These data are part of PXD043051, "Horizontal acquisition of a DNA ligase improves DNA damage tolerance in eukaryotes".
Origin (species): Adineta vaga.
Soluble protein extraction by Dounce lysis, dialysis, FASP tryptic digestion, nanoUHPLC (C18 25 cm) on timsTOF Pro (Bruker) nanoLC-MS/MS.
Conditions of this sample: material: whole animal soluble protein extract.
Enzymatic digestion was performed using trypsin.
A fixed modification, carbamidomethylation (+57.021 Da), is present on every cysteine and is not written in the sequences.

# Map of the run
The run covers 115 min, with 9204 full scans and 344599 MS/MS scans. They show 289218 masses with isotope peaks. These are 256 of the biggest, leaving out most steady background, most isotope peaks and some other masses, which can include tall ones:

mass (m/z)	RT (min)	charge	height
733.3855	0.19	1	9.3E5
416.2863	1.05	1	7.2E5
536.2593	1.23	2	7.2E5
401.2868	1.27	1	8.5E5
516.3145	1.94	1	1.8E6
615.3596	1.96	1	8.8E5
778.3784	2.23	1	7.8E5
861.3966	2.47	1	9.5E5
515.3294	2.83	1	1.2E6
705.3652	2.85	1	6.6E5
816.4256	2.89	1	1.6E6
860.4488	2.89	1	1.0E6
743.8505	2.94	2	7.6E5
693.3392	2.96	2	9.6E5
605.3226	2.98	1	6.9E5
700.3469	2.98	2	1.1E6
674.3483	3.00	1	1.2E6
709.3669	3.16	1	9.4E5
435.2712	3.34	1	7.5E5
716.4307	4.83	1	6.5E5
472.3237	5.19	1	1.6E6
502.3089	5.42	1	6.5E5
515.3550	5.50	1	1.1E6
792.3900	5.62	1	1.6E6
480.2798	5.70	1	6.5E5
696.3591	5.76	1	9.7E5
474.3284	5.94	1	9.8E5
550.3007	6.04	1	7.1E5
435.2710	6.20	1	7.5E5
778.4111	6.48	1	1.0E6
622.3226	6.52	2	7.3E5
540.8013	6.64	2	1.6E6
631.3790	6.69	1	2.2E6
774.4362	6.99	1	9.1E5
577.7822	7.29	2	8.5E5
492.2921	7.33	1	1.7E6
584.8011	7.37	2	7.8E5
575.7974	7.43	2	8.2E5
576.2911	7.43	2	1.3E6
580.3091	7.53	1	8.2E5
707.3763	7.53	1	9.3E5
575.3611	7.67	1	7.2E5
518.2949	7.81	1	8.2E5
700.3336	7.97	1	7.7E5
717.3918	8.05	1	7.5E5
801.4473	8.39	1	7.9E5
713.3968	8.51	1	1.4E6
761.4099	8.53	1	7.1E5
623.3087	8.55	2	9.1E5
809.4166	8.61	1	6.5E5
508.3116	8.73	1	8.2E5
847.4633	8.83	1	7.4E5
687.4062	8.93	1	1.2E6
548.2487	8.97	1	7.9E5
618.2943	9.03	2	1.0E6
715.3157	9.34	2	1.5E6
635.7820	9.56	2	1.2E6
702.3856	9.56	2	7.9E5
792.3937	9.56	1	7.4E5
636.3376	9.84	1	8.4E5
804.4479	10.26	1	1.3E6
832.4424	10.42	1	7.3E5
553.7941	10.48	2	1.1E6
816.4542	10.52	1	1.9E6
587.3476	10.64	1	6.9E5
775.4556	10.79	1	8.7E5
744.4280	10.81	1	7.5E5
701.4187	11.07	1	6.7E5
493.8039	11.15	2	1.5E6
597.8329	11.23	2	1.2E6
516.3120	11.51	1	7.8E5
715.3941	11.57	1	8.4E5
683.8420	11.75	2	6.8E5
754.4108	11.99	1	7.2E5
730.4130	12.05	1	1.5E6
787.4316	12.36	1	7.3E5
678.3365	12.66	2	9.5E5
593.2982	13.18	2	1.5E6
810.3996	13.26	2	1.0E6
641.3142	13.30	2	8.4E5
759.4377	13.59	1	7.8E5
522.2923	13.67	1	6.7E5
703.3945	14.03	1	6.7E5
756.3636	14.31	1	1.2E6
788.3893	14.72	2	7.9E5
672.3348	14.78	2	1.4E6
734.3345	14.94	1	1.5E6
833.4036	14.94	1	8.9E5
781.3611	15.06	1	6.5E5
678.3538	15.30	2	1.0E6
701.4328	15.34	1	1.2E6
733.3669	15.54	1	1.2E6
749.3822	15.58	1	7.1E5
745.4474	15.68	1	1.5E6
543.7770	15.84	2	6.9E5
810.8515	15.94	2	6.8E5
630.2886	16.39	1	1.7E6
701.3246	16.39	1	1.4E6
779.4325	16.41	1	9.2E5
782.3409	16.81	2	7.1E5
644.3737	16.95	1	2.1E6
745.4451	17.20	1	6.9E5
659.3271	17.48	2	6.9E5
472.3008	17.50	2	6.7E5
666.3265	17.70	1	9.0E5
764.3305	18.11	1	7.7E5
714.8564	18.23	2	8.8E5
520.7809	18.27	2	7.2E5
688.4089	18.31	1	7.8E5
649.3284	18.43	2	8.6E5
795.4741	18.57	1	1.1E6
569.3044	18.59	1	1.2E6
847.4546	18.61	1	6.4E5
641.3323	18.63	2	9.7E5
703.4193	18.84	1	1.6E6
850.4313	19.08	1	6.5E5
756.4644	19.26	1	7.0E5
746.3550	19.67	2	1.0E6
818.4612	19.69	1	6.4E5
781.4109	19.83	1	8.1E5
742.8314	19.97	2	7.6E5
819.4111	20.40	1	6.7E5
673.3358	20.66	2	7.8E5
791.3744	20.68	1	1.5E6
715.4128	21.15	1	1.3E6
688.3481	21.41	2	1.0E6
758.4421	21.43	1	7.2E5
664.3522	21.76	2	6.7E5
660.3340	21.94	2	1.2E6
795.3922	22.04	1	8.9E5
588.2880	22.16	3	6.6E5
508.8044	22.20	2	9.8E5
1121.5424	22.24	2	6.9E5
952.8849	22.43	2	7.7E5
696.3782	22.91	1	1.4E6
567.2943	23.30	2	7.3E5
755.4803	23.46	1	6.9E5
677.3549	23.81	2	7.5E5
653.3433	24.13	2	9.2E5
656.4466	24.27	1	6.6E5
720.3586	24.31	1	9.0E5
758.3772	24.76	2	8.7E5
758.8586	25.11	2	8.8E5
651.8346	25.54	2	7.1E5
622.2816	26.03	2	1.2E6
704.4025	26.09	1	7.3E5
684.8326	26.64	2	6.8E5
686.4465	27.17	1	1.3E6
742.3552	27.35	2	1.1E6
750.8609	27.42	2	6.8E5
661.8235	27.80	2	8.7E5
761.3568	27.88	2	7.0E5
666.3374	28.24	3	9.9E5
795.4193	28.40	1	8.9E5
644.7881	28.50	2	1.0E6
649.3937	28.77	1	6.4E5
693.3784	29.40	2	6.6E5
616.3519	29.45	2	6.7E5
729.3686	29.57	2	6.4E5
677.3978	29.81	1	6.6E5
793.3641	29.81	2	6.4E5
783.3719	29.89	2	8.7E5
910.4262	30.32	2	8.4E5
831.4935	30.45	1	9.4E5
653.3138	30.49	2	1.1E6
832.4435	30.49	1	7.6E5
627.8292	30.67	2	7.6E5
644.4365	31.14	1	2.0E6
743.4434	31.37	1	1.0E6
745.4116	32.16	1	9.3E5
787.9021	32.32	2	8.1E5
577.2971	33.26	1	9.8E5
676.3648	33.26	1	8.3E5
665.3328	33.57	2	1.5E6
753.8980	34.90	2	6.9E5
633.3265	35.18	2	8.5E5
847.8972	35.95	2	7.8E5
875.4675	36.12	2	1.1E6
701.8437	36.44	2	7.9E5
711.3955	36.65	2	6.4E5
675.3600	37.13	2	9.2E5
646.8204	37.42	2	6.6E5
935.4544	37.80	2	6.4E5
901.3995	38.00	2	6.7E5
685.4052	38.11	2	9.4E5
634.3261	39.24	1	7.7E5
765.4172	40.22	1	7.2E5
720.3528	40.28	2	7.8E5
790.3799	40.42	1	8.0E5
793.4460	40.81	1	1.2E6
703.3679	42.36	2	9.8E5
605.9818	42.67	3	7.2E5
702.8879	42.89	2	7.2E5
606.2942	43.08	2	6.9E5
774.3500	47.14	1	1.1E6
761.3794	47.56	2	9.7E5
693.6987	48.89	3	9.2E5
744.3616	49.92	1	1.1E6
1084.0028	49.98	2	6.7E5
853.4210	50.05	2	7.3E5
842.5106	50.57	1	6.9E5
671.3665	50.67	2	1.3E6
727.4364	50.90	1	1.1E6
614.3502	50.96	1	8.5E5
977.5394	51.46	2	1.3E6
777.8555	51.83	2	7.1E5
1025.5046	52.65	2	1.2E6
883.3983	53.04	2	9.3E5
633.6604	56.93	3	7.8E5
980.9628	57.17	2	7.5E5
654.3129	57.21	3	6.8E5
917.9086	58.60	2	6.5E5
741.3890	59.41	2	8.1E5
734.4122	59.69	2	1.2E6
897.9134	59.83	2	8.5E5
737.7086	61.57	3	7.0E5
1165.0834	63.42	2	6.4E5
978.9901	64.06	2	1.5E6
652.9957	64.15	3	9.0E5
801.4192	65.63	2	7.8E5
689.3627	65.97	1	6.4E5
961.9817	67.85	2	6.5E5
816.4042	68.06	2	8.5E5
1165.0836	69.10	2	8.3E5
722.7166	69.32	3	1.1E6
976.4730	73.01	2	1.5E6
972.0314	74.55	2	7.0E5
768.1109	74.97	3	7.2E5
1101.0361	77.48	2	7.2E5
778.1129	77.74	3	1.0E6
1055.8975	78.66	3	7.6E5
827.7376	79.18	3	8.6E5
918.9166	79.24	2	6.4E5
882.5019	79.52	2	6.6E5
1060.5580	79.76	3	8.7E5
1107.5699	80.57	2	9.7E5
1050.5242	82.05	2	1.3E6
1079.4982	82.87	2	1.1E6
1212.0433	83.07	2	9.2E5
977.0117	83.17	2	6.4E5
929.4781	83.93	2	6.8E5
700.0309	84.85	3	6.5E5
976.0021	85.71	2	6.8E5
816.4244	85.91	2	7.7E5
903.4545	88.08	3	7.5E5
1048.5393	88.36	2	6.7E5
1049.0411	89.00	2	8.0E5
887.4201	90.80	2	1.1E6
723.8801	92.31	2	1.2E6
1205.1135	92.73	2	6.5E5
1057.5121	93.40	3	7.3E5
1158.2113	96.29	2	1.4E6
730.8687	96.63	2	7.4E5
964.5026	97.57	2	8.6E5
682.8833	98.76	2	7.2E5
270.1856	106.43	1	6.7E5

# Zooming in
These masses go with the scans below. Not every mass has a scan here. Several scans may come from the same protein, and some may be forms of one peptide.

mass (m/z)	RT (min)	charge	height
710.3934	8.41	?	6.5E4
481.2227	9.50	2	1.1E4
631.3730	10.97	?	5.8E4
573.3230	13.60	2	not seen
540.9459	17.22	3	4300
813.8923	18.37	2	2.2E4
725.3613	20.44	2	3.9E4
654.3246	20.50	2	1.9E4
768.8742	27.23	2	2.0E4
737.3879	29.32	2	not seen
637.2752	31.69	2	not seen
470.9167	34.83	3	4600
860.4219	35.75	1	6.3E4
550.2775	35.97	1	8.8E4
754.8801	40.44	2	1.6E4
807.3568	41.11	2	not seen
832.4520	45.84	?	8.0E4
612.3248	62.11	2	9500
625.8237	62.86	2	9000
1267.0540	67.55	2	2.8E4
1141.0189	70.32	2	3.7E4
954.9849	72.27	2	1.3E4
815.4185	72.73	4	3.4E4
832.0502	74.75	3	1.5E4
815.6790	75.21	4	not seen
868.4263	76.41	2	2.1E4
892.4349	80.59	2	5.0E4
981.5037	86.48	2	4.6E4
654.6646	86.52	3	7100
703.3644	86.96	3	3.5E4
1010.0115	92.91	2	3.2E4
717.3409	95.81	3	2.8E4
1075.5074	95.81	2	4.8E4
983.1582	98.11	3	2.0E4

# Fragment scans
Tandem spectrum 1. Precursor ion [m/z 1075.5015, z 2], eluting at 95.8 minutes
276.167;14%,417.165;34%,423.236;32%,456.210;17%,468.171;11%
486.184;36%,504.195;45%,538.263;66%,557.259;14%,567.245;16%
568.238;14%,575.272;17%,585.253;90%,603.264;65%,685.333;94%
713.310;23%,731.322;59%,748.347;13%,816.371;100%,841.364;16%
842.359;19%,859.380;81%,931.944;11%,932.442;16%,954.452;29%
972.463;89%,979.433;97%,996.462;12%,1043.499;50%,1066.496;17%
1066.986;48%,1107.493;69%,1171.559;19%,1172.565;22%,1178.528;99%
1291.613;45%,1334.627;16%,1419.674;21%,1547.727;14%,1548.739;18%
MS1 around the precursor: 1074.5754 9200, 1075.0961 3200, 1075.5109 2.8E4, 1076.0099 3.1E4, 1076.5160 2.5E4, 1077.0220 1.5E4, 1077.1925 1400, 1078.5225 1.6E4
Ions assigned:
276.17 y2 +TR
423.24 y3 +F
538.26 y4 +D
685.33 y5 +F
816.37 y6 +M
979.43 y7 +Y
1107.49 y8 +Q
1178.53 y9 +A
1291.61 y10 +L
1419.67 y11 +Q
1547.73 y12 +Q
931.94 y15^2 +ESV
996.46 y16^2 +E
417.17 b4
504.20 b5 +S
603.26 b6 +V
731.32 b7 +Q
859.38 b8 +Q
972.46 b9 +L
1043.50 b10 +A
1171.56 b11 +Q
1334.63 b12 +Y
486.18 b5-H2O
585.25 b6-H2O
713.31 b7-H2O
841.36 b8-H2O
842.36 b8-NH3
954.45 b9-H2O
575.27 a6
1066.50 parent-H2O^2
1066.99 parent-NH3^2
932.44 y15^2 13C
1172.57 b11 13C
1548.74 y12 13C
Best match: SAEESVQQLAQYMFDFTR (confident, 99%)
From: a variant or close relative of Glycogen [starch] synthase (EDS130_LOCUS7501, A0A813WA29, Adineta ricciae)

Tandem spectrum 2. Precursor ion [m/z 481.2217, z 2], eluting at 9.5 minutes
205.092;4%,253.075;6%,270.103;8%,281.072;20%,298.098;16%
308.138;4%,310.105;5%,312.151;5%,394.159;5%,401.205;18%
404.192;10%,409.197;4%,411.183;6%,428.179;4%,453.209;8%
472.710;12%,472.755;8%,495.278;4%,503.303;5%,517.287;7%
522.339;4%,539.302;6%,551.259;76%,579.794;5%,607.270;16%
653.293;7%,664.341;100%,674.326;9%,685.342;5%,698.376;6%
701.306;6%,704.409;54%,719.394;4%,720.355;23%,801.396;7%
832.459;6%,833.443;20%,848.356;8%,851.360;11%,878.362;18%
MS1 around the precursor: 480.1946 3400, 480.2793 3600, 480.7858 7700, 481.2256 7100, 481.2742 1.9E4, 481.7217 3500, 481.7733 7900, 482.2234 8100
Ions assigned:
404.19 y3 +NDR
551.26 y4 +F
664.34 y5 +L
801.40 y6 +H
401.21 y6^2
298.10 b2 +CH
411.18 b3 +L
394.16 b6^2 +FND
270.10 a2
472.71 parent-NH3^2
Best match: CHLFNDR (probable, 90%)
From: a variant or close relative of Glycogen [starch] synthase (EDS130_LOCUS7501, A0A813WA29, Adineta ricciae)

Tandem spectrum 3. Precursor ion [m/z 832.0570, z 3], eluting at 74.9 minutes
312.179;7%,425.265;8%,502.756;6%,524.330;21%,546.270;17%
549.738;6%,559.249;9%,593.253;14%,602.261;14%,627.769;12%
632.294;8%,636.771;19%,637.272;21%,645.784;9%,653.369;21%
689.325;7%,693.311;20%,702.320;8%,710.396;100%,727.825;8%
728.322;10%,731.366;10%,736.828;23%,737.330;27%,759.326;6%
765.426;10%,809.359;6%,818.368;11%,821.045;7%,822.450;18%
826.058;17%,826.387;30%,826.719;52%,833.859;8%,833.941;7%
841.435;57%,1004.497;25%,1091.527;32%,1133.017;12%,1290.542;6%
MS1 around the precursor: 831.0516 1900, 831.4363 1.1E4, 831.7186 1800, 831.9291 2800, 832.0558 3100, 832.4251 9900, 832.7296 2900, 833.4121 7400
Ions assigned:
312.18 y2 +HR
425.27 y3 +L
524.33 y4 +V
653.37 y5 +E
710.40 y6 +G
841.44 y7 +M
1004.50 y8 +Y
502.76 y8^2
1091.53 y9 +S
546.27 y9^2
1133.02 y19^2
759.33 b6
602.26 b10^2
1290.54 b11 +S
645.78 b11^2
702.32 b12^2 +L
549.74 b9-H2O^2
593.25 b10-H2O^2
636.77 b11-H2O^2
637.27 b11-NH3^2
693.31 b12-H2O^2
736.83 b13-H2O^2
737.33 b13-NH3^2
818.37 b14-H2O^2
826.06 parent-H2O^3
826.39 parent-NH3^3
826.72 parent-NH3^3 13C
Best match: QTDEERDIESSLSYMGEVLHR (confident, 99%)
From: Rho GTPase-activating protein 26 (EDS130_LOCUS25652, A0A814WT67, Adineta ricciae)

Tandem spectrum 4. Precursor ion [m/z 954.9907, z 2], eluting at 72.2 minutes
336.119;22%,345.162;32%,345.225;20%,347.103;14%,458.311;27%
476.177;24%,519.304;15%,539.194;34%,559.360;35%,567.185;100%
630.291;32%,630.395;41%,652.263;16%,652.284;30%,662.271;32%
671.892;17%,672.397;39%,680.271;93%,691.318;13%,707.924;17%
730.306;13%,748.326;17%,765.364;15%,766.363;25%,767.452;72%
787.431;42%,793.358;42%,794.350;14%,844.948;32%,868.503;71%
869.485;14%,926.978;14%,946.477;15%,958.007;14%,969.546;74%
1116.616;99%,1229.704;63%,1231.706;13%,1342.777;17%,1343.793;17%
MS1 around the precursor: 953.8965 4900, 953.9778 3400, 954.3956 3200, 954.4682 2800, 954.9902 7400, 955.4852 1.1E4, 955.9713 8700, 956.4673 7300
Ions assigned:
345.23 y3 +LGR
458.31 y4 +L
559.36 y5 +T
630.40 y6 +A
767.45 y7 +H
868.50 y8 +T
969.55 y9 +T
1116.62 y10 +F
1229.70 y11 +I
1342.78 y12 +L
671.89 y12^2
787.43 y14^2 +CA
844.95 y15^2 +D
336.12 b3 +GYD
567.19 b5 +CA
680.27 b6 +L
793.36 b7 +I
662.27 b6-H2O
539.19 a5
765.36 a7
946.48 parent-NH3^2
345.16 int. CAL
347.10 int. DCA
Best match: GYDCALIFTTHATLLGR (confident, 99%)
From: Glycogen [starch] synthase (EDS130_LOCUS7501, A0A813WA29, Adineta ricciae)

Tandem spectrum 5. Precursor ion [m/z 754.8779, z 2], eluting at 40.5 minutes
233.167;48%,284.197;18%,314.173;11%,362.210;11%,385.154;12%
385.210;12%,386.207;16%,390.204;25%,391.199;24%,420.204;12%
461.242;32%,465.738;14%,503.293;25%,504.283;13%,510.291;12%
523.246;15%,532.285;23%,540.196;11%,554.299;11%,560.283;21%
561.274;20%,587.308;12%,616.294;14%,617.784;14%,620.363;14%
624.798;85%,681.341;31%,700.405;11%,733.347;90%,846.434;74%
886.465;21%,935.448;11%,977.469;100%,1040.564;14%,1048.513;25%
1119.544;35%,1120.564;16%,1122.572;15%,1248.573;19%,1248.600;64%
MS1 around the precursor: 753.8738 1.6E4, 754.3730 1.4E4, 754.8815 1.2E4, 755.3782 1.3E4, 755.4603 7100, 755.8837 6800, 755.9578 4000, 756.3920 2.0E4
Ions assigned:
503.29 y4
733.35 y6 +DD
846.43 y7 +I
977.47 y8 +M
1048.51 y9 +A
1119.54 y10 +A
560.28 y10^2
1248.60 y11 +E
624.80 y11^2
681.34 y12^2 +I
390.20 b3 +FIE
461.24 b4 +A
532.29 b5 +A
616.29 y11-NH3^2
233.17 a2
362.21 a3
504.28 a5
314.17 int. IEA
385.21 int. IEAA
Best match: FIEAAMIDDKAER (confident, 99%)
From: Rho GTPase-activating protein 26 (EDS130_LOCUS25652, A0A814WT67, Adineta ricciae)

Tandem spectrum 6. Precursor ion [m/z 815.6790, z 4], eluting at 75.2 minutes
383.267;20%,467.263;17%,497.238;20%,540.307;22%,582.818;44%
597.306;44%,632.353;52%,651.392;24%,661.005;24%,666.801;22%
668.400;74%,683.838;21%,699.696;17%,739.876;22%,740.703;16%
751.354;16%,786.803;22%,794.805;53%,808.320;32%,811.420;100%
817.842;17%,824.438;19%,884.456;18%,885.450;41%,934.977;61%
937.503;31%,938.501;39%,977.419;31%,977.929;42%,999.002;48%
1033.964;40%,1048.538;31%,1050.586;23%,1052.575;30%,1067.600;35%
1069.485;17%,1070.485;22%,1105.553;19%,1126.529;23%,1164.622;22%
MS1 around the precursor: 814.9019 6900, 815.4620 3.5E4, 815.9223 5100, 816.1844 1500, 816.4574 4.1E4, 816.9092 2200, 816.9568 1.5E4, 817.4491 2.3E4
Ions assigned:
597.31 y5
824.44 y7 +NL
739.88 y12^2
884.46 y15^2 +FAA
934.98 y16^2 +T
999.00 y17^2 +Q
1048.54 y18^2 +V
1105.55 y19^2 +N
668.40 b6
937.50 b9 +PN[+0.9840]G
1050.59 b10 +L
1164.62 b11 +N
582.82 b11^2
632.35 b12^2 +V
811.42 parent-NH3^4
497.24 int. PN[+0.9840]GLN
540.31 int. PDLLT
Best match: KPDLLTPN[+0.9840]GLNVQTFAALHEFQNLHAQNK (probable, 85%)
From: a variant or close relative of Glycogen [starch] synthase (EDS130_LOCUS7501, A0A813WA29, Adineta ricciae)

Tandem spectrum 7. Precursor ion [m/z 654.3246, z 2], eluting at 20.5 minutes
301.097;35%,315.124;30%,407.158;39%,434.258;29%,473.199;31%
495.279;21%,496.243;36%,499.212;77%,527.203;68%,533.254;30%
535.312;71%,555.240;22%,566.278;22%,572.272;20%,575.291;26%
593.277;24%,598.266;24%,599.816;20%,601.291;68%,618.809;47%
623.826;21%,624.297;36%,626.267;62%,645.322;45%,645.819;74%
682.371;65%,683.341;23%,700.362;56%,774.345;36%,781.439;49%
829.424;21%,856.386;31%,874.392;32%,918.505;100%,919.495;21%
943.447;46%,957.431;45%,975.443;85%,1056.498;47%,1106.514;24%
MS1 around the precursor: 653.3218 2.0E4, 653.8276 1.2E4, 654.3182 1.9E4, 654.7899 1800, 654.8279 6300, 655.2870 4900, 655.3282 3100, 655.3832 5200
Ions assigned:
434.26 y4
535.31 y5 +T
682.37 y6 +F
781.44 y7 +V
918.51 y8 +H
495.28 y9^2 +A
575.29 y10^2 +C
618.81 y11^2 +S
527.20 b5
626.27 b6 +V
874.39 b8 +FT
975.44 b9 +T
566.28 y10-H2O^2
301.10 b3-H2O
856.39 b8-H2O
957.43 b9-H2O
1056.50 b10-H2O
572.27 b11-H2O^2
499.21 a5
645.32 parent-H2O^2
645.82 parent-NH3^2
Best match: ASCAHVFTTVSK (confident, 99%)
From: Glycogen [starch] synthase (EDS130_LOCUS7501, A0A813WA29, Adineta ricciae)

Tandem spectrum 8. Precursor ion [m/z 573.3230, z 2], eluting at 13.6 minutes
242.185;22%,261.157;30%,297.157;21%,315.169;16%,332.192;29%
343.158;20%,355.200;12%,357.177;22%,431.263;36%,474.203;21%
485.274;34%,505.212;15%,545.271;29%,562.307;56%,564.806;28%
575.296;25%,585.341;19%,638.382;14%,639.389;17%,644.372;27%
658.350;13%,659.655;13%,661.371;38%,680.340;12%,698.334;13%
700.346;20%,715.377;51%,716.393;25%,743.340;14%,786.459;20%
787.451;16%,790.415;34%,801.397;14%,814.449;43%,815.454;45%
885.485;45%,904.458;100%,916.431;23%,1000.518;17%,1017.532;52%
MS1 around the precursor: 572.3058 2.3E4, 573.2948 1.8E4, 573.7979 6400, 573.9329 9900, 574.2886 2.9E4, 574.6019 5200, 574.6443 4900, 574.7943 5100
Ions assigned:
261.16 y2 +NK
332.19 y3 +A
431.26 y4 +V
562.31 y5 +M
661.37 y6 +V
790.42 y7 +E
904.46 y8 +N
1017.53 y9 +L
242.19 b2 +KL
485.27 b4 +NE
715.38 b6 +VM
814.45 b7 +V
885.49 b8 +A
315.17 y3-NH3
545.27 y5-NH3
1000.52 y9-NH3
786.46 a7
564.81 parent-NH3^2
357.18 int. LNE
474.20 int. NEVM
815.45 b7 13C
Best match: KLNEVMVANK (confident, 99%)
From: Rho GTPase-activating protein 26 (EDS130_LOCUS25652, A0A814WT67, Adineta ricciae)

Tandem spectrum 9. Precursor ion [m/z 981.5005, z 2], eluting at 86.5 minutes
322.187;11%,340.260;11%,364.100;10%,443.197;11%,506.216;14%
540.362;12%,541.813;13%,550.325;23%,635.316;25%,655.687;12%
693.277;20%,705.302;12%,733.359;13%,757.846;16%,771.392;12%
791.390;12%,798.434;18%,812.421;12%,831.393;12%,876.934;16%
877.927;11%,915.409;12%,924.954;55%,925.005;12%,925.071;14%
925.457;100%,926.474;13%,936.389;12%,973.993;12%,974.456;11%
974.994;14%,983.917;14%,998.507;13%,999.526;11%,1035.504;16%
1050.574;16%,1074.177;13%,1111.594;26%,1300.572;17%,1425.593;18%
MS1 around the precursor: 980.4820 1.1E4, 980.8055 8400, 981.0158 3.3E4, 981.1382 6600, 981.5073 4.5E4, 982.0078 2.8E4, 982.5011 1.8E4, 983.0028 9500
Ions assigned:
322.19 y2 +FR
635.32 y5 +SPE
1035.50 y9
924.95 y16^2
550.33 b5
798.43 b7 +FT
998.51 b9 +EA
1111.59 b10 +L
925.46 y16^2 13C
Best match: LPPLEFTEALTDSPEFR (confident, 99%)
From: Rho GTPase-activating protein 26 (EDS130_LOCUS25652, A0A814WT67, Adineta ricciae)

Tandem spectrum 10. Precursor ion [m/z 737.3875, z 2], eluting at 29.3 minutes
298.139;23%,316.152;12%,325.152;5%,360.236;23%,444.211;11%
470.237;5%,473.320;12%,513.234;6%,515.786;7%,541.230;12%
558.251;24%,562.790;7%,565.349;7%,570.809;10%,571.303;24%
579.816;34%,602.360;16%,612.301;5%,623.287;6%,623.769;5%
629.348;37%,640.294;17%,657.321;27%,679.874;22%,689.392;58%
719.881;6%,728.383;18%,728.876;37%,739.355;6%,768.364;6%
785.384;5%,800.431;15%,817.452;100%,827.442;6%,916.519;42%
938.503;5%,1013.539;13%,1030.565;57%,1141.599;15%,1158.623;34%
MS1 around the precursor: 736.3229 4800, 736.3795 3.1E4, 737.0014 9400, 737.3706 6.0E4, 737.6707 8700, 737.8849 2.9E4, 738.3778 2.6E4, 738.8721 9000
Ions assigned:
360.24 y3 +GKR
473.32 y4 +I
916.52 y8
1030.57 y9 +N
515.79 y9^2
1158.62 y10 +Q
579.82 y10^2
629.35 y11^2 +V
679.87 y12^2 +T
316.15 b3 +DTV
444.21 b4 +Q
558.25 b5 +N
1013.54 y9-NH3
1141.60 y10-NH3
570.81 y10-H2O^2
571.30 y10-NH3^2
298.14 b3-H2O
541.23 b5-NH3
728.38 parent-H2O^2
728.88 parent-NH3^2
Best match: DTVQNIQSDIGKR (confident, 99%)
From: a variant or close relative of Glycogen [starch] synthase (EDS130_LOCUS7501, A0A813WA29, Adineta ricciae)

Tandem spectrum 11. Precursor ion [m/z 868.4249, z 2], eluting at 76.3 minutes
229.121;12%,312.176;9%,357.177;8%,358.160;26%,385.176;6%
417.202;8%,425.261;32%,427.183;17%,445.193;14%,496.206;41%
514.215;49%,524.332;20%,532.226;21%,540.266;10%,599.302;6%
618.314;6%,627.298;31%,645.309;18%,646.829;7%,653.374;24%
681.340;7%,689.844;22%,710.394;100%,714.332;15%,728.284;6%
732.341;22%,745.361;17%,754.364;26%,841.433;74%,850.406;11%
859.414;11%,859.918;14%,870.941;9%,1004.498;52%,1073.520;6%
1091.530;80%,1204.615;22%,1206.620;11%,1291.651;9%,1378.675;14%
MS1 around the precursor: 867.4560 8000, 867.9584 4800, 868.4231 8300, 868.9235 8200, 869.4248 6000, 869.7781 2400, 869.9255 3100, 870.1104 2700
Against scan 3, the neutral mass is about 758.31 Da lighter. Shared peaks include scan 3's y2, y3, y4, y5, y6, y7, y8 and y9. Shifted by that mass: scan 3's b11 to 532.23 (b5 here).
Ions assigned:
312.18 y2 +HR
425.26 y3 +L
524.33 y4 +V
653.37 y5 +E
710.39 y6 +G
841.43 y7 +M
1004.50 y8 +Y
1091.53 y9 +S
1204.62 y10 +L
1291.65 y11 +S
1378.68 y12 +S
689.84 y12^2
754.36 y13^2 +E
229.12 b2 +DI
358.16 b3 +E
445.19 b4 +S
532.23 b5 +S
645.31 b6 +L
732.34 b7 +S
1073.52 y9-H2O
745.36 y13-H2O^2
427.18 b4-H2O
514.22 b5-H2O
627.30 b6-H2O
714.33 b7-H2O
859.41 parent-H2O^2
859.92 parent-NH3^2
Best match: DIESSLSYMGEVLHR (confident, 99%)
From: Rho GTPase-activating protein 26 (EDS130_LOCUS25652, A0A814WT67, Adineta ricciae)

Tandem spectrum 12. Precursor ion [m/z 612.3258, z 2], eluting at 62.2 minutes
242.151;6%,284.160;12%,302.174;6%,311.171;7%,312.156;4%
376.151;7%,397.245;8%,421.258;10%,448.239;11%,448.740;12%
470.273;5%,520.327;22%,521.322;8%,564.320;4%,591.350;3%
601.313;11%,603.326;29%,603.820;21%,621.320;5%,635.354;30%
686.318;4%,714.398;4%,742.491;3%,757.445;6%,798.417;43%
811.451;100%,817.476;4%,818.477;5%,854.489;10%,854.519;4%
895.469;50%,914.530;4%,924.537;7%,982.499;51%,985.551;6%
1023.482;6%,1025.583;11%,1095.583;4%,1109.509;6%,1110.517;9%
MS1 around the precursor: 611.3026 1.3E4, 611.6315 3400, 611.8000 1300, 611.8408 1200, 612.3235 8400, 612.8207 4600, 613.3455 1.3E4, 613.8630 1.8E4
Ions assigned:
421.26 y3 +FVR
520.33 y4 +V
635.35 y5 +D
798.42 y6 +Y
895.47 y7 +P
448.24 y7^2
982.50 y8 +S
1095.58 y9 +L
242.15 b2 +QL
311.17 b3-H2O
312.16 b3-NH3
686.32 b6-H2O
603.33 parent-H2O^2
603.82 parent-NH3^2
376.15 int. PYD
448.74 y7^2 13C
Best match: QLSPYDVFVR (confident, 99%)
From: Rho GTPase-activating protein 26 (EDS130_LOCUS25652, A0A814WT67, Adineta ricciae)

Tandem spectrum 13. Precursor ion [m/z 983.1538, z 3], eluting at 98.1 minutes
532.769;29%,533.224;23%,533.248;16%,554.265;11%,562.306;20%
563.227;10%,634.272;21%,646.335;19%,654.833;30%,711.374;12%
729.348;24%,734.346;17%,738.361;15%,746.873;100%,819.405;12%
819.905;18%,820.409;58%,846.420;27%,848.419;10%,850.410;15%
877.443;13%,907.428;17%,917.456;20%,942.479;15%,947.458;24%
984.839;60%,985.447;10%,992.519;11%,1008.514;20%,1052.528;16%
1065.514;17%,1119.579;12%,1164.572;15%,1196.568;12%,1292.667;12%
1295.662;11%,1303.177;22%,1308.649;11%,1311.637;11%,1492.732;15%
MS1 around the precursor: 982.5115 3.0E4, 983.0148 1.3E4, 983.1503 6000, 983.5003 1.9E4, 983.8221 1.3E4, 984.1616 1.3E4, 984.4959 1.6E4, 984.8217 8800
Ions assigned:
992.52 y8
1492.73 y13
746.87 y13^2
820.41 y14^2 +F
942.48 y16^2 +MI
533.22 b6
634.27 b7 +T
846.42 b9 +IV
917.46 b10 +A
1308.65 b13 +FMI
738.36 y13-NH3^2
729.35 b8-H2O
Best match: SSGSDVTIVAFMIFP[+15.9949]TATNNFNIESLR (probable, 85%)
From: a variant or close relative of Glycogen [starch] synthase (EDS130_LOCUS7501, A0A813WA29, Adineta ricciae)

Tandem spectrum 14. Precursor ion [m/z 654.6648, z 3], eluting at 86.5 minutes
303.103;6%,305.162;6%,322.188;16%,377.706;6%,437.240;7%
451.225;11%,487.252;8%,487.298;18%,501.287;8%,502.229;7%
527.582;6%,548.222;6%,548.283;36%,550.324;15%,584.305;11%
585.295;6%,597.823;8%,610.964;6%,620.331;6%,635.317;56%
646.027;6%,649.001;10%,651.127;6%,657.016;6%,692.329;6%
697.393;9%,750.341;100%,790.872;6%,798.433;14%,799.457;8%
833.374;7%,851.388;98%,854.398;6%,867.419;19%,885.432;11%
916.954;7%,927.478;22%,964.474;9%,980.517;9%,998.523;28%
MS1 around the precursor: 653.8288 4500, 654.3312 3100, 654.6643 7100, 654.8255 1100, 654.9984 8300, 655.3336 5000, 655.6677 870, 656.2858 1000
Same neutral mass as scan 9, in a different charge state and at about the same time. Recurring here: that scan's b5, b7, b9, y2 and y5.
Ions assigned:
322.19 y2 +FR
451.23 y3 +E
548.28 y4 +P
635.32 y5 +S
750.34 y6 +D
851.39 y7 +T
964.47 y8 +L
550.32 b5
697.39 b6 +F
798.43 b7 +T
927.48 b8 +E
998.52 b9 +A
305.16 y2-NH3
833.37 y7-H2O
867.42 y15-H2O^2
980.52 b9-H2O
437.24 int. PPLE
487.25 int. PLEF
584.31 int. PPLEF
Best match: LPPLEFTEALTDSPEFR (confident, 99%)
From: Rho GTPase-activating protein 26 (EDS130_LOCUS25652, A0A814WT67, Adineta ricciae)

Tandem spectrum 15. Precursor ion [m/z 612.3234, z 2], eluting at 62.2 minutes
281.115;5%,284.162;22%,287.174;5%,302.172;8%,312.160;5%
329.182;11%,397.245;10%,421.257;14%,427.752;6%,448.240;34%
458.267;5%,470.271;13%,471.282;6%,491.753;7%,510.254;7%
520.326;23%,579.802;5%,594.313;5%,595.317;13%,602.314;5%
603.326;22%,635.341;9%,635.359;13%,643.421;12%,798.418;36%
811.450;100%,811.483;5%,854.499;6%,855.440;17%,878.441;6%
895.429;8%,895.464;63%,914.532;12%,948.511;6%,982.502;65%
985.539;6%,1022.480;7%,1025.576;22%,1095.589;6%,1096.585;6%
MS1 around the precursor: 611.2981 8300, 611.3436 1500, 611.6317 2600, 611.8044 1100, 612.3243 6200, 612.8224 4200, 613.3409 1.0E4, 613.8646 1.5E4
The same precursor as scan 12 and at about the same time. Shared peaks include that scan's y3, y4, y5, y6, y7, y7^2, y8 and y9.
Ions assigned:
421.26 y3 +FVR
520.33 y4 +V
635.36 y5 +D
798.42 y6 +Y
895.46 y7 +P
448.24 y7^2
982.50 y8 +S
491.75 y8^2
1095.59 y9 +L
329.18 b3 +QLS
878.44 y7-NH3
312.16 b3-NH3
603.33 parent-H2O^2
1096.59 y9 13C
Best match: QLSPYDVFVR (confident, 99%)
From: Rho GTPase-activating protein 26 (EDS130_LOCUS25652, A0A814WT67, Adineta ricciae)

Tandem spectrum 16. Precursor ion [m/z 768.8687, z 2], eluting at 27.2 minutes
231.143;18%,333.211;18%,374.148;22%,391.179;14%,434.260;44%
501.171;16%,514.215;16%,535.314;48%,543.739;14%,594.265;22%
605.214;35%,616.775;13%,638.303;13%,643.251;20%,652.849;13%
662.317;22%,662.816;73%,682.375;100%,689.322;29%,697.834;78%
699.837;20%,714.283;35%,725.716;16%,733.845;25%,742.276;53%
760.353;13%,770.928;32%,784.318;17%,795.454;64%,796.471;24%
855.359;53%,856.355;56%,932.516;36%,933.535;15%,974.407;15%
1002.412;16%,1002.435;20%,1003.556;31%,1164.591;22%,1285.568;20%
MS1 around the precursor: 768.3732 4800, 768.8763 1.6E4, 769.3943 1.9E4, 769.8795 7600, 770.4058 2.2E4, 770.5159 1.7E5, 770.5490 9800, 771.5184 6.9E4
Ions assigned:
333.21 y3 +VSK
434.26 y4 +T
535.31 y5 +T
682.38 y6 +F
855.36 b8
1002.44 b9 +F
1285.57 b12-H2O
760.35 parent-NH3^2
856.36 b8 13C
Best match: AGAWCAHTFTTVSK (probable, 85%)
From: a variant or close relative of Glycogen [starch] synthase (EDS130_LOCUS7501, A0A813WA29, Adineta ricciae)

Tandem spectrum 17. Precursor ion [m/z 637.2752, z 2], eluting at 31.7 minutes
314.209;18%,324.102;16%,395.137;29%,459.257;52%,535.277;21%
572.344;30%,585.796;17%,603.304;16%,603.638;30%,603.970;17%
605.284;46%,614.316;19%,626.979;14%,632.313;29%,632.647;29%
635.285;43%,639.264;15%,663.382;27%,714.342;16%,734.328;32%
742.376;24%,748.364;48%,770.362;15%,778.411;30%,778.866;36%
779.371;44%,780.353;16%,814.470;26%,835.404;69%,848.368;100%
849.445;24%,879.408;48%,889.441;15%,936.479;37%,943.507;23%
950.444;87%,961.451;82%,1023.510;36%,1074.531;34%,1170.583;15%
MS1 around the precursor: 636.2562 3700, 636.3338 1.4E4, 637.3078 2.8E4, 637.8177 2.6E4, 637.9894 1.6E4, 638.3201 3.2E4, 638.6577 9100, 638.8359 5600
Ions assigned:
635.29 y5
748.36 y6 +I
879.41 y7 +M
950.44 y8 +A
324.10 b2 +YC
395.14 b3 +A
639.26 b5 +MI
Best match: YCAMIENNMK (probable, 90%)
From: Rho GTPase-activating protein 26 (EDS130_LOCUS25652, A0A814WT67, Adineta ricciae)
Likely co-fragmented peptide: NDTEEILPTNK, charge 2, m/z 637.32; its peaks: y4 459.26, y5 572.34, y7 814.47, y8 943.51

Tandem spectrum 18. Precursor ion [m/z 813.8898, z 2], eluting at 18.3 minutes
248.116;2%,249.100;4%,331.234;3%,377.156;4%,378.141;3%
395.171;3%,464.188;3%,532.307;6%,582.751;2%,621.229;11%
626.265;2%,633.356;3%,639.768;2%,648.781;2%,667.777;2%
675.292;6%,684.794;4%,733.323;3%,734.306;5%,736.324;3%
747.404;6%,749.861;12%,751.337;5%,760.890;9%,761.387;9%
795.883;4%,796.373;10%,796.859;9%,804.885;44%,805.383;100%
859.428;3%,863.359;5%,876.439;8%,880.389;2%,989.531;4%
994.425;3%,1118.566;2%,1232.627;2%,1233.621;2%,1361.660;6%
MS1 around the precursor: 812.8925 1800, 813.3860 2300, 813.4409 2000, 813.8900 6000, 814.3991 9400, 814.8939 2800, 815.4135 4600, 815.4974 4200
Ions assigned:
331.23 y3 +AIK
532.31 y5 +SN
633.36 y6 +T
747.40 y7 +N
876.44 y8 +E
989.53 y9 +L
1118.57 y10 +E
1232.63 y11 +N
1361.66 y12 +E
749.86 y13^2 +H
395.17 b3 +QHE
751.34 b6 +NEL
880.39 b7 +E
994.43 b8 +N
648.78 b11^2 +TSN
859.43 y8-NH3
248.12 b2-H2O
249.10 b2-NH3
377.16 b3-H2O
378.14 b3-NH3
621.23 b5-NH3
733.32 b6-H2O
734.31 b6-NH3
863.36 b7-NH3
582.75 b10-H2O^2
639.77 b11-H2O^2
675.29 b12-H2O^2
804.89 parent-H2O^2
805.38 parent-NH3^2
1233.62 y11 13C
Best match: QHENELENTSNAIK (confident, 99%)
From: Rho GTPase-activating protein 26 (EDS130_LOCUS25652, A0A814WT67, Adineta ricciae)

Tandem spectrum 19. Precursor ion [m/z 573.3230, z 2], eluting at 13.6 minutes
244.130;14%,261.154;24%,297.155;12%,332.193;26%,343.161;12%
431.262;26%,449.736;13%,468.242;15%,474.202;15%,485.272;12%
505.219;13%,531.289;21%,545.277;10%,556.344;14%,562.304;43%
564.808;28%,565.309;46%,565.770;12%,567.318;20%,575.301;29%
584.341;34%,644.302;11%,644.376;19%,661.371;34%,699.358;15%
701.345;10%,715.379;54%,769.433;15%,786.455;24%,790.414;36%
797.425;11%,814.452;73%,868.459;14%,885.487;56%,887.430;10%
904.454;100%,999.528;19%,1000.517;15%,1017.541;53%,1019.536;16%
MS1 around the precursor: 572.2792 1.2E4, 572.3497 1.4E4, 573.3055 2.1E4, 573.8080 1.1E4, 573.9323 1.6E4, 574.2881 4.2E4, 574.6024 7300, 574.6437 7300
The same precursor as scan 8 and at about the same time. The peaks in common include scan 8's y2, y3, y4, y5, y6, y7, y8 and y9.
Ions assigned:
261.15 y2 +NK
332.19 y3 +A
431.26 y4 +V
562.30 y5 +M
661.37 y6 +V
790.41 y7 +E
904.45 y8 +N
1017.54 y9 +L
485.27 b4
584.34 b5 +V
715.38 b6 +M
814.45 b7 +V
885.49 b8 +A
999.53 b9 +N
244.13 y2-NH3
545.28 y5-NH3
887.43 y8-NH3
1000.52 y9-NH3
468.24 b4-NH3
567.32 b5-NH3
797.43 b7-NH3
868.46 b8-NH3
556.34 a5
786.46 a7
564.81 parent-NH3^2
343.16 int. NEV
474.20 int. NEVM
Best match: KLNEVMVANK (confident, 99%)
From: Rho GTPase-activating protein 26 (EDS130_LOCUS25652, A0A814WT67, Adineta ricciae)

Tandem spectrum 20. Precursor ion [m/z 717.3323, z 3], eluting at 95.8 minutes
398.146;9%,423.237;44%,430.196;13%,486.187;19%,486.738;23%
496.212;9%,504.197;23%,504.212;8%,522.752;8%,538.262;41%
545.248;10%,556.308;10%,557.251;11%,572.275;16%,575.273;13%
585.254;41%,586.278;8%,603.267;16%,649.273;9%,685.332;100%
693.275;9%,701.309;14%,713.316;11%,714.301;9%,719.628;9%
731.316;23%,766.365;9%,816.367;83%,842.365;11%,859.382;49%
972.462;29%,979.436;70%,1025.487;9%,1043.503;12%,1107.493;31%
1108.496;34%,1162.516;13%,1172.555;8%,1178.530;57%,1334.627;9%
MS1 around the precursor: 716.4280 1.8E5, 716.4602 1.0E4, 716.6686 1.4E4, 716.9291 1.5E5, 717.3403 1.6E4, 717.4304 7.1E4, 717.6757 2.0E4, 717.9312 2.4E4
Same neutral mass as scan 1, at another charge and at about the same time. Shared peaks include that scan's b12, y3, y4, y5, y6, y7, y8 and y9.
Ions assigned:
423.24 y3 +FTR
538.26 y4 +D
685.33 y5 +F
816.37 y6 +M
979.44 y7 +Y
1107.49 y8 +Q
1178.53 y9 +A
504.20 b5
603.27 b6 +V
731.32 b7 +Q
859.38 b8 +Q
972.46 b9 +L
1043.50 b10 +A
1334.63 b12 +QY
545.25 y8-H2O^2
486.19 b5-H2O
585.25 b6-H2O
713.32 b7-H2O
714.30 b7-NH3
842.37 b8-NH3
1025.49 b10-H2O
1108.50 y8 13C
Best match: SAEESVQQLAQYMFDFTR (confident, 99%)
From: a variant or close relative of Glycogen [starch] synthase (EDS130_LOCUS7501, A0A813WA29, Adineta ricciae)

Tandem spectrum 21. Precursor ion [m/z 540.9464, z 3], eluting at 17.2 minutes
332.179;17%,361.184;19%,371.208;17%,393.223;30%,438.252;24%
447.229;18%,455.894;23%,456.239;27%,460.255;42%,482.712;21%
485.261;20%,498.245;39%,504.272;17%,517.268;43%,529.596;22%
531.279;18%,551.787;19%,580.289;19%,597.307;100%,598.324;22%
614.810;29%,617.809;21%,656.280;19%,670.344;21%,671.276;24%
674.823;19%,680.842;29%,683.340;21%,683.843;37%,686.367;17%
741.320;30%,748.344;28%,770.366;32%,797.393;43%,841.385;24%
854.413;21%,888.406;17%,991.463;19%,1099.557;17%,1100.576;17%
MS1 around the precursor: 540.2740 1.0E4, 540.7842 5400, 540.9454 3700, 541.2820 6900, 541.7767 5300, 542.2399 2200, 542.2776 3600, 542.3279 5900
Ions assigned:
460.26 y4
597.31 y5 +H
1099.56 y9
614.81 y10^2 +E
683.34 y11^2 +H
455.89 y11^3
517.27 y13^3 +AL
393.22 b4
797.39 b7 +EFQ
680.84 b12^2
580.29 y5-NH3
674.82 y11-NH3^2
Best match: AALHEFQNLHAQNK (confident, 99%)
From: Glycogen [starch] synthase (EDS130_LOCUS7501, A0A813WA29, Adineta ricciae)

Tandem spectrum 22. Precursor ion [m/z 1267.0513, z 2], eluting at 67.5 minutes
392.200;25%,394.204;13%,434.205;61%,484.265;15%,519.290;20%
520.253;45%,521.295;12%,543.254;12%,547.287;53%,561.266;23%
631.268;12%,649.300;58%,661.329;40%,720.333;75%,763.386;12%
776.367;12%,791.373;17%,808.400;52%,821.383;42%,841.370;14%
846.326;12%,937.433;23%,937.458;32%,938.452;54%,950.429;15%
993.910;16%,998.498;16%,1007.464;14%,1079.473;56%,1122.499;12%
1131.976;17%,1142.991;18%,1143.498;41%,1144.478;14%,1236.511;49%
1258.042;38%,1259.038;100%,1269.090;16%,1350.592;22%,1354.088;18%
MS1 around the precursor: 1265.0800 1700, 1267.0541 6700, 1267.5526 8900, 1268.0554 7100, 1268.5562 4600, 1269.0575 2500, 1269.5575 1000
Ions assigned:
392.20 y3 +MNK
520.25 y4 +Q
649.30 y5 +E
720.33 y6 +A
821.38 y7 +T
950.43 y8 +E
1007.46 y9 +G
1236.51 y11 +DN
993.91 y17^2
1142.99 y20^2 +QGI
434.21 b4
547.29 b5 +I
661.33 b6 +N
808.40 b7 +F
937.43 b8 +E
791.37 b7-NH3
519.29 a5
1258.04 parent-H2O^2
1143.50 y20^2 13C
Best match: TFQGINFESCLDNGETAEQMNK (confident, 99%)
From: a variant or close relative of Glycogen [starch] synthase (EDS130_LOCUS7501, A0A813WA29, Adineta ricciae)

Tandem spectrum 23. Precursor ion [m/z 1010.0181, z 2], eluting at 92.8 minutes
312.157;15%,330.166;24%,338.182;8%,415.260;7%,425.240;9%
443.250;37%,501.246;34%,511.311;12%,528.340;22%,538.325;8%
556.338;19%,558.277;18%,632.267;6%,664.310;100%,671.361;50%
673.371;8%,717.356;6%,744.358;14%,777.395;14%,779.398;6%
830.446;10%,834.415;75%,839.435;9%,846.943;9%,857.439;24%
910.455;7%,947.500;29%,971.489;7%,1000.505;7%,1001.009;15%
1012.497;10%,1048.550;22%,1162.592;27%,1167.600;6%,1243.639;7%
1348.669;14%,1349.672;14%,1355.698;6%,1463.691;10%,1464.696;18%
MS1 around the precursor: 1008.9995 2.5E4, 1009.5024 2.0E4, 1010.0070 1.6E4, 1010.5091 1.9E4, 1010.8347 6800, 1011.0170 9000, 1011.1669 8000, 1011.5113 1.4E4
Ions assigned:
338.18 y2 +YR
501.25 y3 +Y
664.31 y4 +Y
777.40 y5 +I
834.42 y6 +G
947.50 y7 +L
1048.55 y8 +T
1162.59 y9 +N
1348.67 y10 +W
1463.69 y11 +D
330.17 b3 +LSE
443.25 b4 +L
556.34 b5 +L
671.36 b6 +D
857.44 b7 +W
971.49 b8 +N
312.16 b3-H2O
425.24 b4-H2O
538.33 b5-H2O
839.44 b7-H2O
1167.60 b10-H2O
528.34 a5
1001.01 parent-H2O^2
1349.67 y10 13C
Best match: LSELLDWNTLGIYYYR (confident, 99%)
From: a variant or close relative of Glycogen [starch] synthase (EDS130_LOCUS7501, A0A813WA29, Adineta ricciae)

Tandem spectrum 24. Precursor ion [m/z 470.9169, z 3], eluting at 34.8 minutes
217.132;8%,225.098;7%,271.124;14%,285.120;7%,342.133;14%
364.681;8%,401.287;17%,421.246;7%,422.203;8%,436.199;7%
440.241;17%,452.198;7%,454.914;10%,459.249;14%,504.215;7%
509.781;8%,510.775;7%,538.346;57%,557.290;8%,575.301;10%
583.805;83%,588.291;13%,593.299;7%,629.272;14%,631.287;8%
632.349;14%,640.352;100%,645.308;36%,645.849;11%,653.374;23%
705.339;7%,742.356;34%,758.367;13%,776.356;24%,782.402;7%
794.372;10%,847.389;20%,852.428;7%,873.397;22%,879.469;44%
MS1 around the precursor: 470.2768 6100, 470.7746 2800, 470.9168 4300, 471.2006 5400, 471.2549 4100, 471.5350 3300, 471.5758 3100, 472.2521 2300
Ions assigned:
401.29 y3 +LLR
538.35 y4 +H
653.37 y5 +D
879.47 y7 +PE
440.24 y7^2
583.81 y9^2 +MR
640.35 y10^2 +L
758.37 b6
873.40 b7 +D
509.78 y8-NH3^2
575.30 y9-NH3^2
342.13 int. PED
Best match: MLMRPEDHLLR (confident, 99%)
From: Rho GTPase-activating protein 26 (EDS130_LOCUS25652, A0A814WT67, Adineta ricciae)

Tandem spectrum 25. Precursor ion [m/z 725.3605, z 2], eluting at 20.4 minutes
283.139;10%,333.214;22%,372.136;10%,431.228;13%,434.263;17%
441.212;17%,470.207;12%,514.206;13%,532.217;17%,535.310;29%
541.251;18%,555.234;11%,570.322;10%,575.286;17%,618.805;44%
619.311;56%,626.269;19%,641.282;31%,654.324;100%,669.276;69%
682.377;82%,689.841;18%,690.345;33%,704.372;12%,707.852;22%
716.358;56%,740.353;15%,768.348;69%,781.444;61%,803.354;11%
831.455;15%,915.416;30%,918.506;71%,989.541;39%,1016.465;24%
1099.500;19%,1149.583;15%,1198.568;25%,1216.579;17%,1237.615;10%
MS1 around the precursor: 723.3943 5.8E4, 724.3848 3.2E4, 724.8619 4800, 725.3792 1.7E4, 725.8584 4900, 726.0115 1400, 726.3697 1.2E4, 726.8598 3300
Against scan 7, the neutral mass is about 142.07 Da heavier. Shared peaks include scan 7's y4, y5, y6, y7, y8, y10^2 and y11^2. Shifted by that mass: that scan's b5 to 669.28 (b7 here), b6 to 768.35 (b8 here), b8 to 1016.47 (b10 here).
Ions assigned:
333.21 y3 +VSK
434.26 y4 +T
535.31 y5 +T
682.38 y6 +F
781.44 y7 +V
918.51 y8 +H
989.54 y9 +A
1149.58 y10 +C
575.29 y10^2
618.81 y11^2 +S
654.32 y12^2 +A
689.84 y13^2 +A
532.22 b6
669.28 b7 +H
768.35 b8 +V
915.42 b9 +F
1016.47 b10 +T
1216.58 b12 +TV
283.14 b4-H2O
514.21 b6-H2O
1099.50 b11-H2O
1198.57 b12-H2O
641.28 a7
740.35 a8
716.36 parent-H2O^2
619.31 y11^2 13C
Best match: AAASCAHVFTTVSK (confident, 99%)
From: Glycogen [starch] synthase (EDS130_LOCUS7501, A0A813WA29, Adineta ricciae)

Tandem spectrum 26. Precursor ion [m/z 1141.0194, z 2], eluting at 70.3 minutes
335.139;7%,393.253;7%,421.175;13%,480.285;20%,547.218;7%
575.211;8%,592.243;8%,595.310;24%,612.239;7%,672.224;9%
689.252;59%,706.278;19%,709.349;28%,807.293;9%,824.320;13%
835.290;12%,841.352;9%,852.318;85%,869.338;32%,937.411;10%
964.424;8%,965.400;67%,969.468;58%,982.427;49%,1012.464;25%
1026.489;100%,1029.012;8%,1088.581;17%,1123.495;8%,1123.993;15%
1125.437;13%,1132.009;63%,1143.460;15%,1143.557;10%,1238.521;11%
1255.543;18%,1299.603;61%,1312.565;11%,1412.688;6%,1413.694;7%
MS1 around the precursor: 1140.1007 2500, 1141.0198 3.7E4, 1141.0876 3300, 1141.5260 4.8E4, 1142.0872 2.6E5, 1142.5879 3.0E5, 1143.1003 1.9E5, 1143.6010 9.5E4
Ions assigned:
393.25 y3 +FVK
480.29 y4 +S
595.31 y5 +D
709.35 y6 +N
969.47 y8 +PY
1026.49 y9 +G
1299.60 y11 +CL
1412.69 y12 +I
1012.46 y17^2
1413.69 y12 13C
Best match: KEYGNNYICLGPYNDSFVK (probable, 90%)
From: Glycogen [starch] synthase (EDS130_LOCUS7501, A0A813WA29, Adineta ricciae)

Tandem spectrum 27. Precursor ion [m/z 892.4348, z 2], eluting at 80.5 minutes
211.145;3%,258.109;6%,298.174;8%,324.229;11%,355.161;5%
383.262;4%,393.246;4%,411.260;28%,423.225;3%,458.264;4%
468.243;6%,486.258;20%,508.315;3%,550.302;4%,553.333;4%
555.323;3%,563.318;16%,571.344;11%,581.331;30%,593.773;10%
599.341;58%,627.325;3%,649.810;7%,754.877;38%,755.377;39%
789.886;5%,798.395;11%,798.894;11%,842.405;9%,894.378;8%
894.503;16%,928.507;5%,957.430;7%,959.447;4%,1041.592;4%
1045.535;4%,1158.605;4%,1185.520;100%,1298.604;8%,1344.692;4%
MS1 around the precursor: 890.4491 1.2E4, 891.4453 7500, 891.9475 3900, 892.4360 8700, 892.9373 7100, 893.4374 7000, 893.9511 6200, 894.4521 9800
Ions assigned:
550.30 y4
842.41 y6 +YE
957.43 y7 +D
1185.52 y9 +PM
1298.60 y10 +L
649.81 y10^2
754.88 y12^2 +PL
798.40 y13^2 +S
486.26 b5
599.34 b6 +L
789.89 y13-NH3^2
258.11 b3-H2O
355.16 b4-H2O
468.24 b5-H2O
581.33 b6-H2O
458.26 a5
571.34 a6
211.15 int. PL
298.17 int. SPL
324.23 int. PLL
411.26 int. SPLL
755.38 y12^2 13C
798.89 y13^2 13C
Best match: STSPLLPMDYEEFVR (confident, 99%)
From: a variant or close relative of Glycogen [starch] synthase (EDS130_LOCUS7501, A0A813WA29, Adineta ricciae)

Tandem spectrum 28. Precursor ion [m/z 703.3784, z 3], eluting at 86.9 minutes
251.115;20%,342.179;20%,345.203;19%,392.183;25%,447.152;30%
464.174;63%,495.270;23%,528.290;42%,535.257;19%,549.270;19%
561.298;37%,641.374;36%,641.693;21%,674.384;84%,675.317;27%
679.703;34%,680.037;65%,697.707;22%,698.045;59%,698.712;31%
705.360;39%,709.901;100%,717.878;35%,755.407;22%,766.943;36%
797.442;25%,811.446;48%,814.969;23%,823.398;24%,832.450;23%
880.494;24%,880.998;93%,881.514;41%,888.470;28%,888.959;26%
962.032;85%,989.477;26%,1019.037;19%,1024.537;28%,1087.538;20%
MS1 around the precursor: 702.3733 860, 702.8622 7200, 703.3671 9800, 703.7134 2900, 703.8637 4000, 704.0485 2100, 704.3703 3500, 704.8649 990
Ions assigned:
561.30 y5
674.38 y6 +L
811.45 y7 +H
528.29 y9^2 +MI
641.37 y11^2 +IL
709.90 y12^2 +H
880.49 y15^2 +DLL
962.03 y16^2 +Y
641.69 y16^3
1019.04 y17^2 +N
679.70 y17^3
464.17 b4
717.88 b12^2
888.47 b15^2 +LNN
447.15 b4-NH3
697.71 parent-NH3^3
342.18 int. LNN
392.18 int. YDL
680.04 y17^3 13C
Best match: ANYDLLHILMIHLNNVSK (confident, 99%)
From: Rho GTPase-activating protein 26 (EDS130_LOCUS25652, A0A814WT67, Adineta ricciae)

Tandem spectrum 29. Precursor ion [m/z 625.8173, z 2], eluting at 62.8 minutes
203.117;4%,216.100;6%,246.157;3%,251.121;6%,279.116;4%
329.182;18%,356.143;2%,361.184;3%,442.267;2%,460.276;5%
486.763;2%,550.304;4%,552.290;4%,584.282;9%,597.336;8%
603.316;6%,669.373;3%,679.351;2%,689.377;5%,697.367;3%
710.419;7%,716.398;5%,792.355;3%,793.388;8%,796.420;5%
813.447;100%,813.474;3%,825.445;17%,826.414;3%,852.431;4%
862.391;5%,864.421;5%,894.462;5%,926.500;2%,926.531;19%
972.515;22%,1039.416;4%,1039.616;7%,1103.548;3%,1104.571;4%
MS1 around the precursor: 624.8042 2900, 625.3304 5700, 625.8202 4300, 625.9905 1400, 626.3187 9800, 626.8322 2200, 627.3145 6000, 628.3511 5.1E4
Ions assigned:
460.28 y4
597.34 y5 +H
710.42 y6 +I
825.45 y7 +D
972.52 y8 +F
486.76 y8^2
1103.55 y9 +M
279.12 b2 +FM
862.39 b7
442.27 y4-H2O
251.12 a2
Best match: FMFDIHAIEK (confident, 99%)
From: Rho GTPase-activating protein 26 (EDS130_LOCUS25652, A0A814WT67, Adineta ricciae)

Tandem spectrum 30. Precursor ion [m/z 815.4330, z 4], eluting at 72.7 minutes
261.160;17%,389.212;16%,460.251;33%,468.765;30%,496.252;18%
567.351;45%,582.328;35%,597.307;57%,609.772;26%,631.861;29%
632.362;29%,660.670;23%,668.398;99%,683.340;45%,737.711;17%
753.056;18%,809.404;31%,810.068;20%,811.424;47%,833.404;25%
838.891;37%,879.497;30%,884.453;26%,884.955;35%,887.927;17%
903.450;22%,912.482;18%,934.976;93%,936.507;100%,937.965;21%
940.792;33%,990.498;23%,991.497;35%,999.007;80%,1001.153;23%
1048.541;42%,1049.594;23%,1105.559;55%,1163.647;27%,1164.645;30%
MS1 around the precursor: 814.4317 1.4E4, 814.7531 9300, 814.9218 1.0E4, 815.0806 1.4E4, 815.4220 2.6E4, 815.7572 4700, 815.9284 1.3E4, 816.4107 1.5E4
Against scan 6, the neutral mass is about 0.98 Da lighter. Shared peaks include scan 6's b6, y5, y15^2, y16^2, y17^2, y18^2 and y19^2. Moved by the same mass, divided by the ion's charge: scan 6's b9 to 936.51, b10 to 1049.59, b11 to 1163.65, b11^2 to 582.33, b12^2 to 631.86.
Ions assigned:
261.16 y2 +NK
389.21 y3 +Q
460.25 y4 +A
597.31 y5 +H
683.34 y11^2
884.45 y15^2
934.98 y16^2 +T
999.01 y17^2 +Q
1048.54 y18^2 +V
1105.56 y19^2 +N
567.35 b5
668.40 b6 +T
879.50 b8 +PN
936.51 b9 +G
468.77 b9^2
1049.59 b10 +L
1163.65 b11 +N
582.33 b11^2
631.86 b12^2 +V
990.50 y17-NH3^2
496.25 int. PNGLN
632.36 b12^2 13C
884.96 y15^2 13C
1164.65 b11 13C
Best match: KPDLLTPNGLNVQTFAALHEFQNLHAQNK (confident, 99%)
From: a variant or close relative of Glycogen [starch] synthase (EDS130_LOCUS7501, A0A813WA29, Adineta ricciae)

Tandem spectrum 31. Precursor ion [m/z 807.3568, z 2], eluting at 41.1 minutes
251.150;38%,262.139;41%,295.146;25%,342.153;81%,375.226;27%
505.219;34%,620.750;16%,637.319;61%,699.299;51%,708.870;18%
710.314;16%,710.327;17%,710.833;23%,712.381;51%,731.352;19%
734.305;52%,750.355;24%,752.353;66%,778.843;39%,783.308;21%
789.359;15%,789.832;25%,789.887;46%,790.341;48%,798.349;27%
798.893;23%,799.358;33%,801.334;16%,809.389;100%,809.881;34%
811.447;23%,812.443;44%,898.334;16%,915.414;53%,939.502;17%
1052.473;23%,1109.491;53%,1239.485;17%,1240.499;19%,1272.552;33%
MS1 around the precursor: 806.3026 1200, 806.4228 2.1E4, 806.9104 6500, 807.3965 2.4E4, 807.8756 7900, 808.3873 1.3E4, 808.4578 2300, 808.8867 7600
Ions assigned:
262.14 y2 +DK
375.23 y3 +L
637.32 y5 +FD
752.35 y6 +D
915.41 y7 +Y
1052.47 y8 +H
1109.49 y9 +G
1272.55 y10 +Y
710.31 y11^2 +F
778.84 y12^2 +H
342.15 b3 +GHF
505.22 b4 +Y
699.30 b6 +GH
1239.49 b10
734.31 b12^2 +LD
798.35 parent-H2O^2
1240.50 b10 13C
Best match: GHFYGHYDFDLDK (confident, 99%)
From: Glycogen [starch] synthase (EDS130_LOCUS7501, A0A813WA29, Adineta ricciae)
Likely co-fragmented peptide: AQMNNNQVYFGVAR, charge 2, m/z 806.39; its peaks: y6 712.38, b7 801.33, y7 811.45, y8 939.50

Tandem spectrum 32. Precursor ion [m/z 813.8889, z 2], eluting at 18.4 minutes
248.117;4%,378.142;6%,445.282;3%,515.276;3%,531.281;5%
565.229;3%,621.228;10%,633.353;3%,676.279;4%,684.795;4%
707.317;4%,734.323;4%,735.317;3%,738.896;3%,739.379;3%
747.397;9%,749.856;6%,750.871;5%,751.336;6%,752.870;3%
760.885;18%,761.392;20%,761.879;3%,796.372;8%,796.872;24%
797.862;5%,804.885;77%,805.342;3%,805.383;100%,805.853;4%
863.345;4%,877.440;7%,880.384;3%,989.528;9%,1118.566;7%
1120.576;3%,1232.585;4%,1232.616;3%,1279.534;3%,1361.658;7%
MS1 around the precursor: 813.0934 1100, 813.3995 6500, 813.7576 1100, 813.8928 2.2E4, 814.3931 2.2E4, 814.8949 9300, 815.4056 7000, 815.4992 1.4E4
Same precursor as scan 18 and at about the same time. The peaks in common include that scan's b7, y6, y7, y9, y10, y11, y12 and y13^2.
Ions assigned:
445.28 y4
633.35 y6 +TS
747.40 y7 +N
989.53 y9 +LE
1118.57 y10 +E
1232.62 y11 +N
1361.66 y12 +E
749.86 y13^2 +H
751.34 b6
880.38 b7 +E
515.28 y5-NH3
248.12 b2-H2O
378.14 b3-NH3
621.23 b5-NH3
734.32 b6-NH3
863.35 b7-NH3
1279.53 b11-NH3
804.89 parent-H2O^2
805.38 parent-NH3^2
Best match: QHENELENTSNAIK (confident, 99%)
From: Rho GTPase-activating protein 26 (EDS130_LOCUS25652, A0A814WT67, Adineta ricciae)

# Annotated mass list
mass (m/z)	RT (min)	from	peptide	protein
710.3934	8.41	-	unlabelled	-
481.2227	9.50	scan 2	CHLFNDR	a variant or close relative of Glycogen [starch] synthase (A0A813WA29)
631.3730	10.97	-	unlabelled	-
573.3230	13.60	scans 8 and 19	KLNEVMVANK	Rho GTPase-activating protein 26 (A0A814WT67)
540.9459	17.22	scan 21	AALHEFQNLHAQNK	Glycogen [starch] synthase (A0A813WA29)
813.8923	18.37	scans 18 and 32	QHENELENTSNAIK	Rho GTPase-activating protein 26 (A0A814WT67)
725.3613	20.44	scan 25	AAASCAHVFTTVSK	Glycogen [starch] synthase (A0A813WA29)
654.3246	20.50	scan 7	ASCAHVFTTVSK	Glycogen [starch] synthase (A0A813WA29)
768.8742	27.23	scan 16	AGAWCAHTFTTVSK	a variant or close relative of Glycogen [starch] synthase (A0A813WA29)
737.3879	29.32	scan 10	DTVQNIQSDIGKR	a variant or close relative of Glycogen [starch] synthase (A0A813WA29)
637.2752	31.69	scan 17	YCAMIENNMK	Rho GTPase-activating protein 26 (A0A814WT67)
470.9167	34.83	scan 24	MLMRPEDHLLR	Rho GTPase-activating protein 26 (A0A814WT67)
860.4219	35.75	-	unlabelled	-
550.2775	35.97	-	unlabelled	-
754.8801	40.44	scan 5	FIEAAMIDDKAER	Rho GTPase-activating protein 26 (A0A814WT67)
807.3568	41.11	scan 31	GHFYGHYDFDLDK	Glycogen [starch] synthase (A0A813WA29)
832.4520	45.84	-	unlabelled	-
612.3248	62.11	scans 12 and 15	QLSPYDVFVR	Rho GTPase-activating protein 26 (A0A814WT67)
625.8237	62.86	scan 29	FMFDIHAIEK	Rho GTPase-activating protein 26 (A0A814WT67)
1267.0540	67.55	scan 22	TFQGINFESCLDNGETAEQMNK	a variant or close relative of Glycogen [starch] synthase (A0A813WA29)
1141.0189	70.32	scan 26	KEYGNNYICLGPYNDSFVK	Glycogen [starch] synthase (A0A813WA29)
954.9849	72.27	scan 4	GYDCALIFTTHATLLGR	Glycogen [starch] synthase (A0A813WA29)
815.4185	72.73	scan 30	KPDLLTPNGLNVQTFAALHEFQNLHAQNK	a variant or close relative of Glycogen [starch] synthase (A0A813WA29)
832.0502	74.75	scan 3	QTDEERDIESSLSYMGEVLHR	Rho GTPase-activating protein 26 (A0A814WT67)
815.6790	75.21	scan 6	KPDLLTPN[+0.9840]GLNVQTFAALHEFQNLHAQNK	a variant or close relative of Glycogen [starch] synthase (A0A813WA29)
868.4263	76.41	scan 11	DIESSLSYMGEVLHR	Rho GTPase-activating protein 26 (A0A814WT67)
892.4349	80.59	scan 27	STSPLLPMDYEEFVR	a variant or close relative of Glycogen [starch] synthase (A0A813WA29)
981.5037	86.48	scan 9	LPPLEFTEALTDSPEFR	Rho GTPase-activating protein 26 (A0A814WT67)
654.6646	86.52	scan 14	LPPLEFTEALTDSPEFR	Rho GTPase-activating protein 26 (A0A814WT67)
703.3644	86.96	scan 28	ANYDLLHILMIHLNNVSK	Rho GTPase-activating protein 26 (A0A814WT67)
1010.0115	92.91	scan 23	LSELLDWNTLGIYYYR	a variant or close relative of Glycogen [starch] synthase (A0A813WA29)
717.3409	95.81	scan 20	SAEESVQQLAQYMFDFTR	a variant or close relative of Glycogen [starch] synthase (A0A813WA29)
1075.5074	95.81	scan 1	SAEESVQQLAQYMFDFTR	a variant or close relative of Glycogen [starch] synthase (A0A813WA29)
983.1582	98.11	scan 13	SSGSDVTIVAFMIFP[+15.9949]TATNNFNIESLR	a variant or close relative of Glycogen [starch] synthase (A0A813WA29)

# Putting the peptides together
- Scans 1, 2, 4, 6, 7, 10, 13, 16, 20, 21, 22, 23, 25, 26, 27, 30 and 31: 15 peptides of Glycogen [starch] synthase (EDS130_LOCUS7501, A0A813WA29, Adineta ricciae) or of its close relatives.
- Scans 3, 5, 8, 9, 11, 12, 14, 15, 17, 18, 19, 24, 28, 29 and 32: 11 peptides of Rho GTPase-activating protein 26 (EDS130_LOCUS25652, A0A814WT67, Adineta ricciae). These scans cover residues 5-21, 26-39, 44-53, 78-98, 142-151, 253-263, 313-322, 337-346, 484-496 and 510-527 of its 810 residues.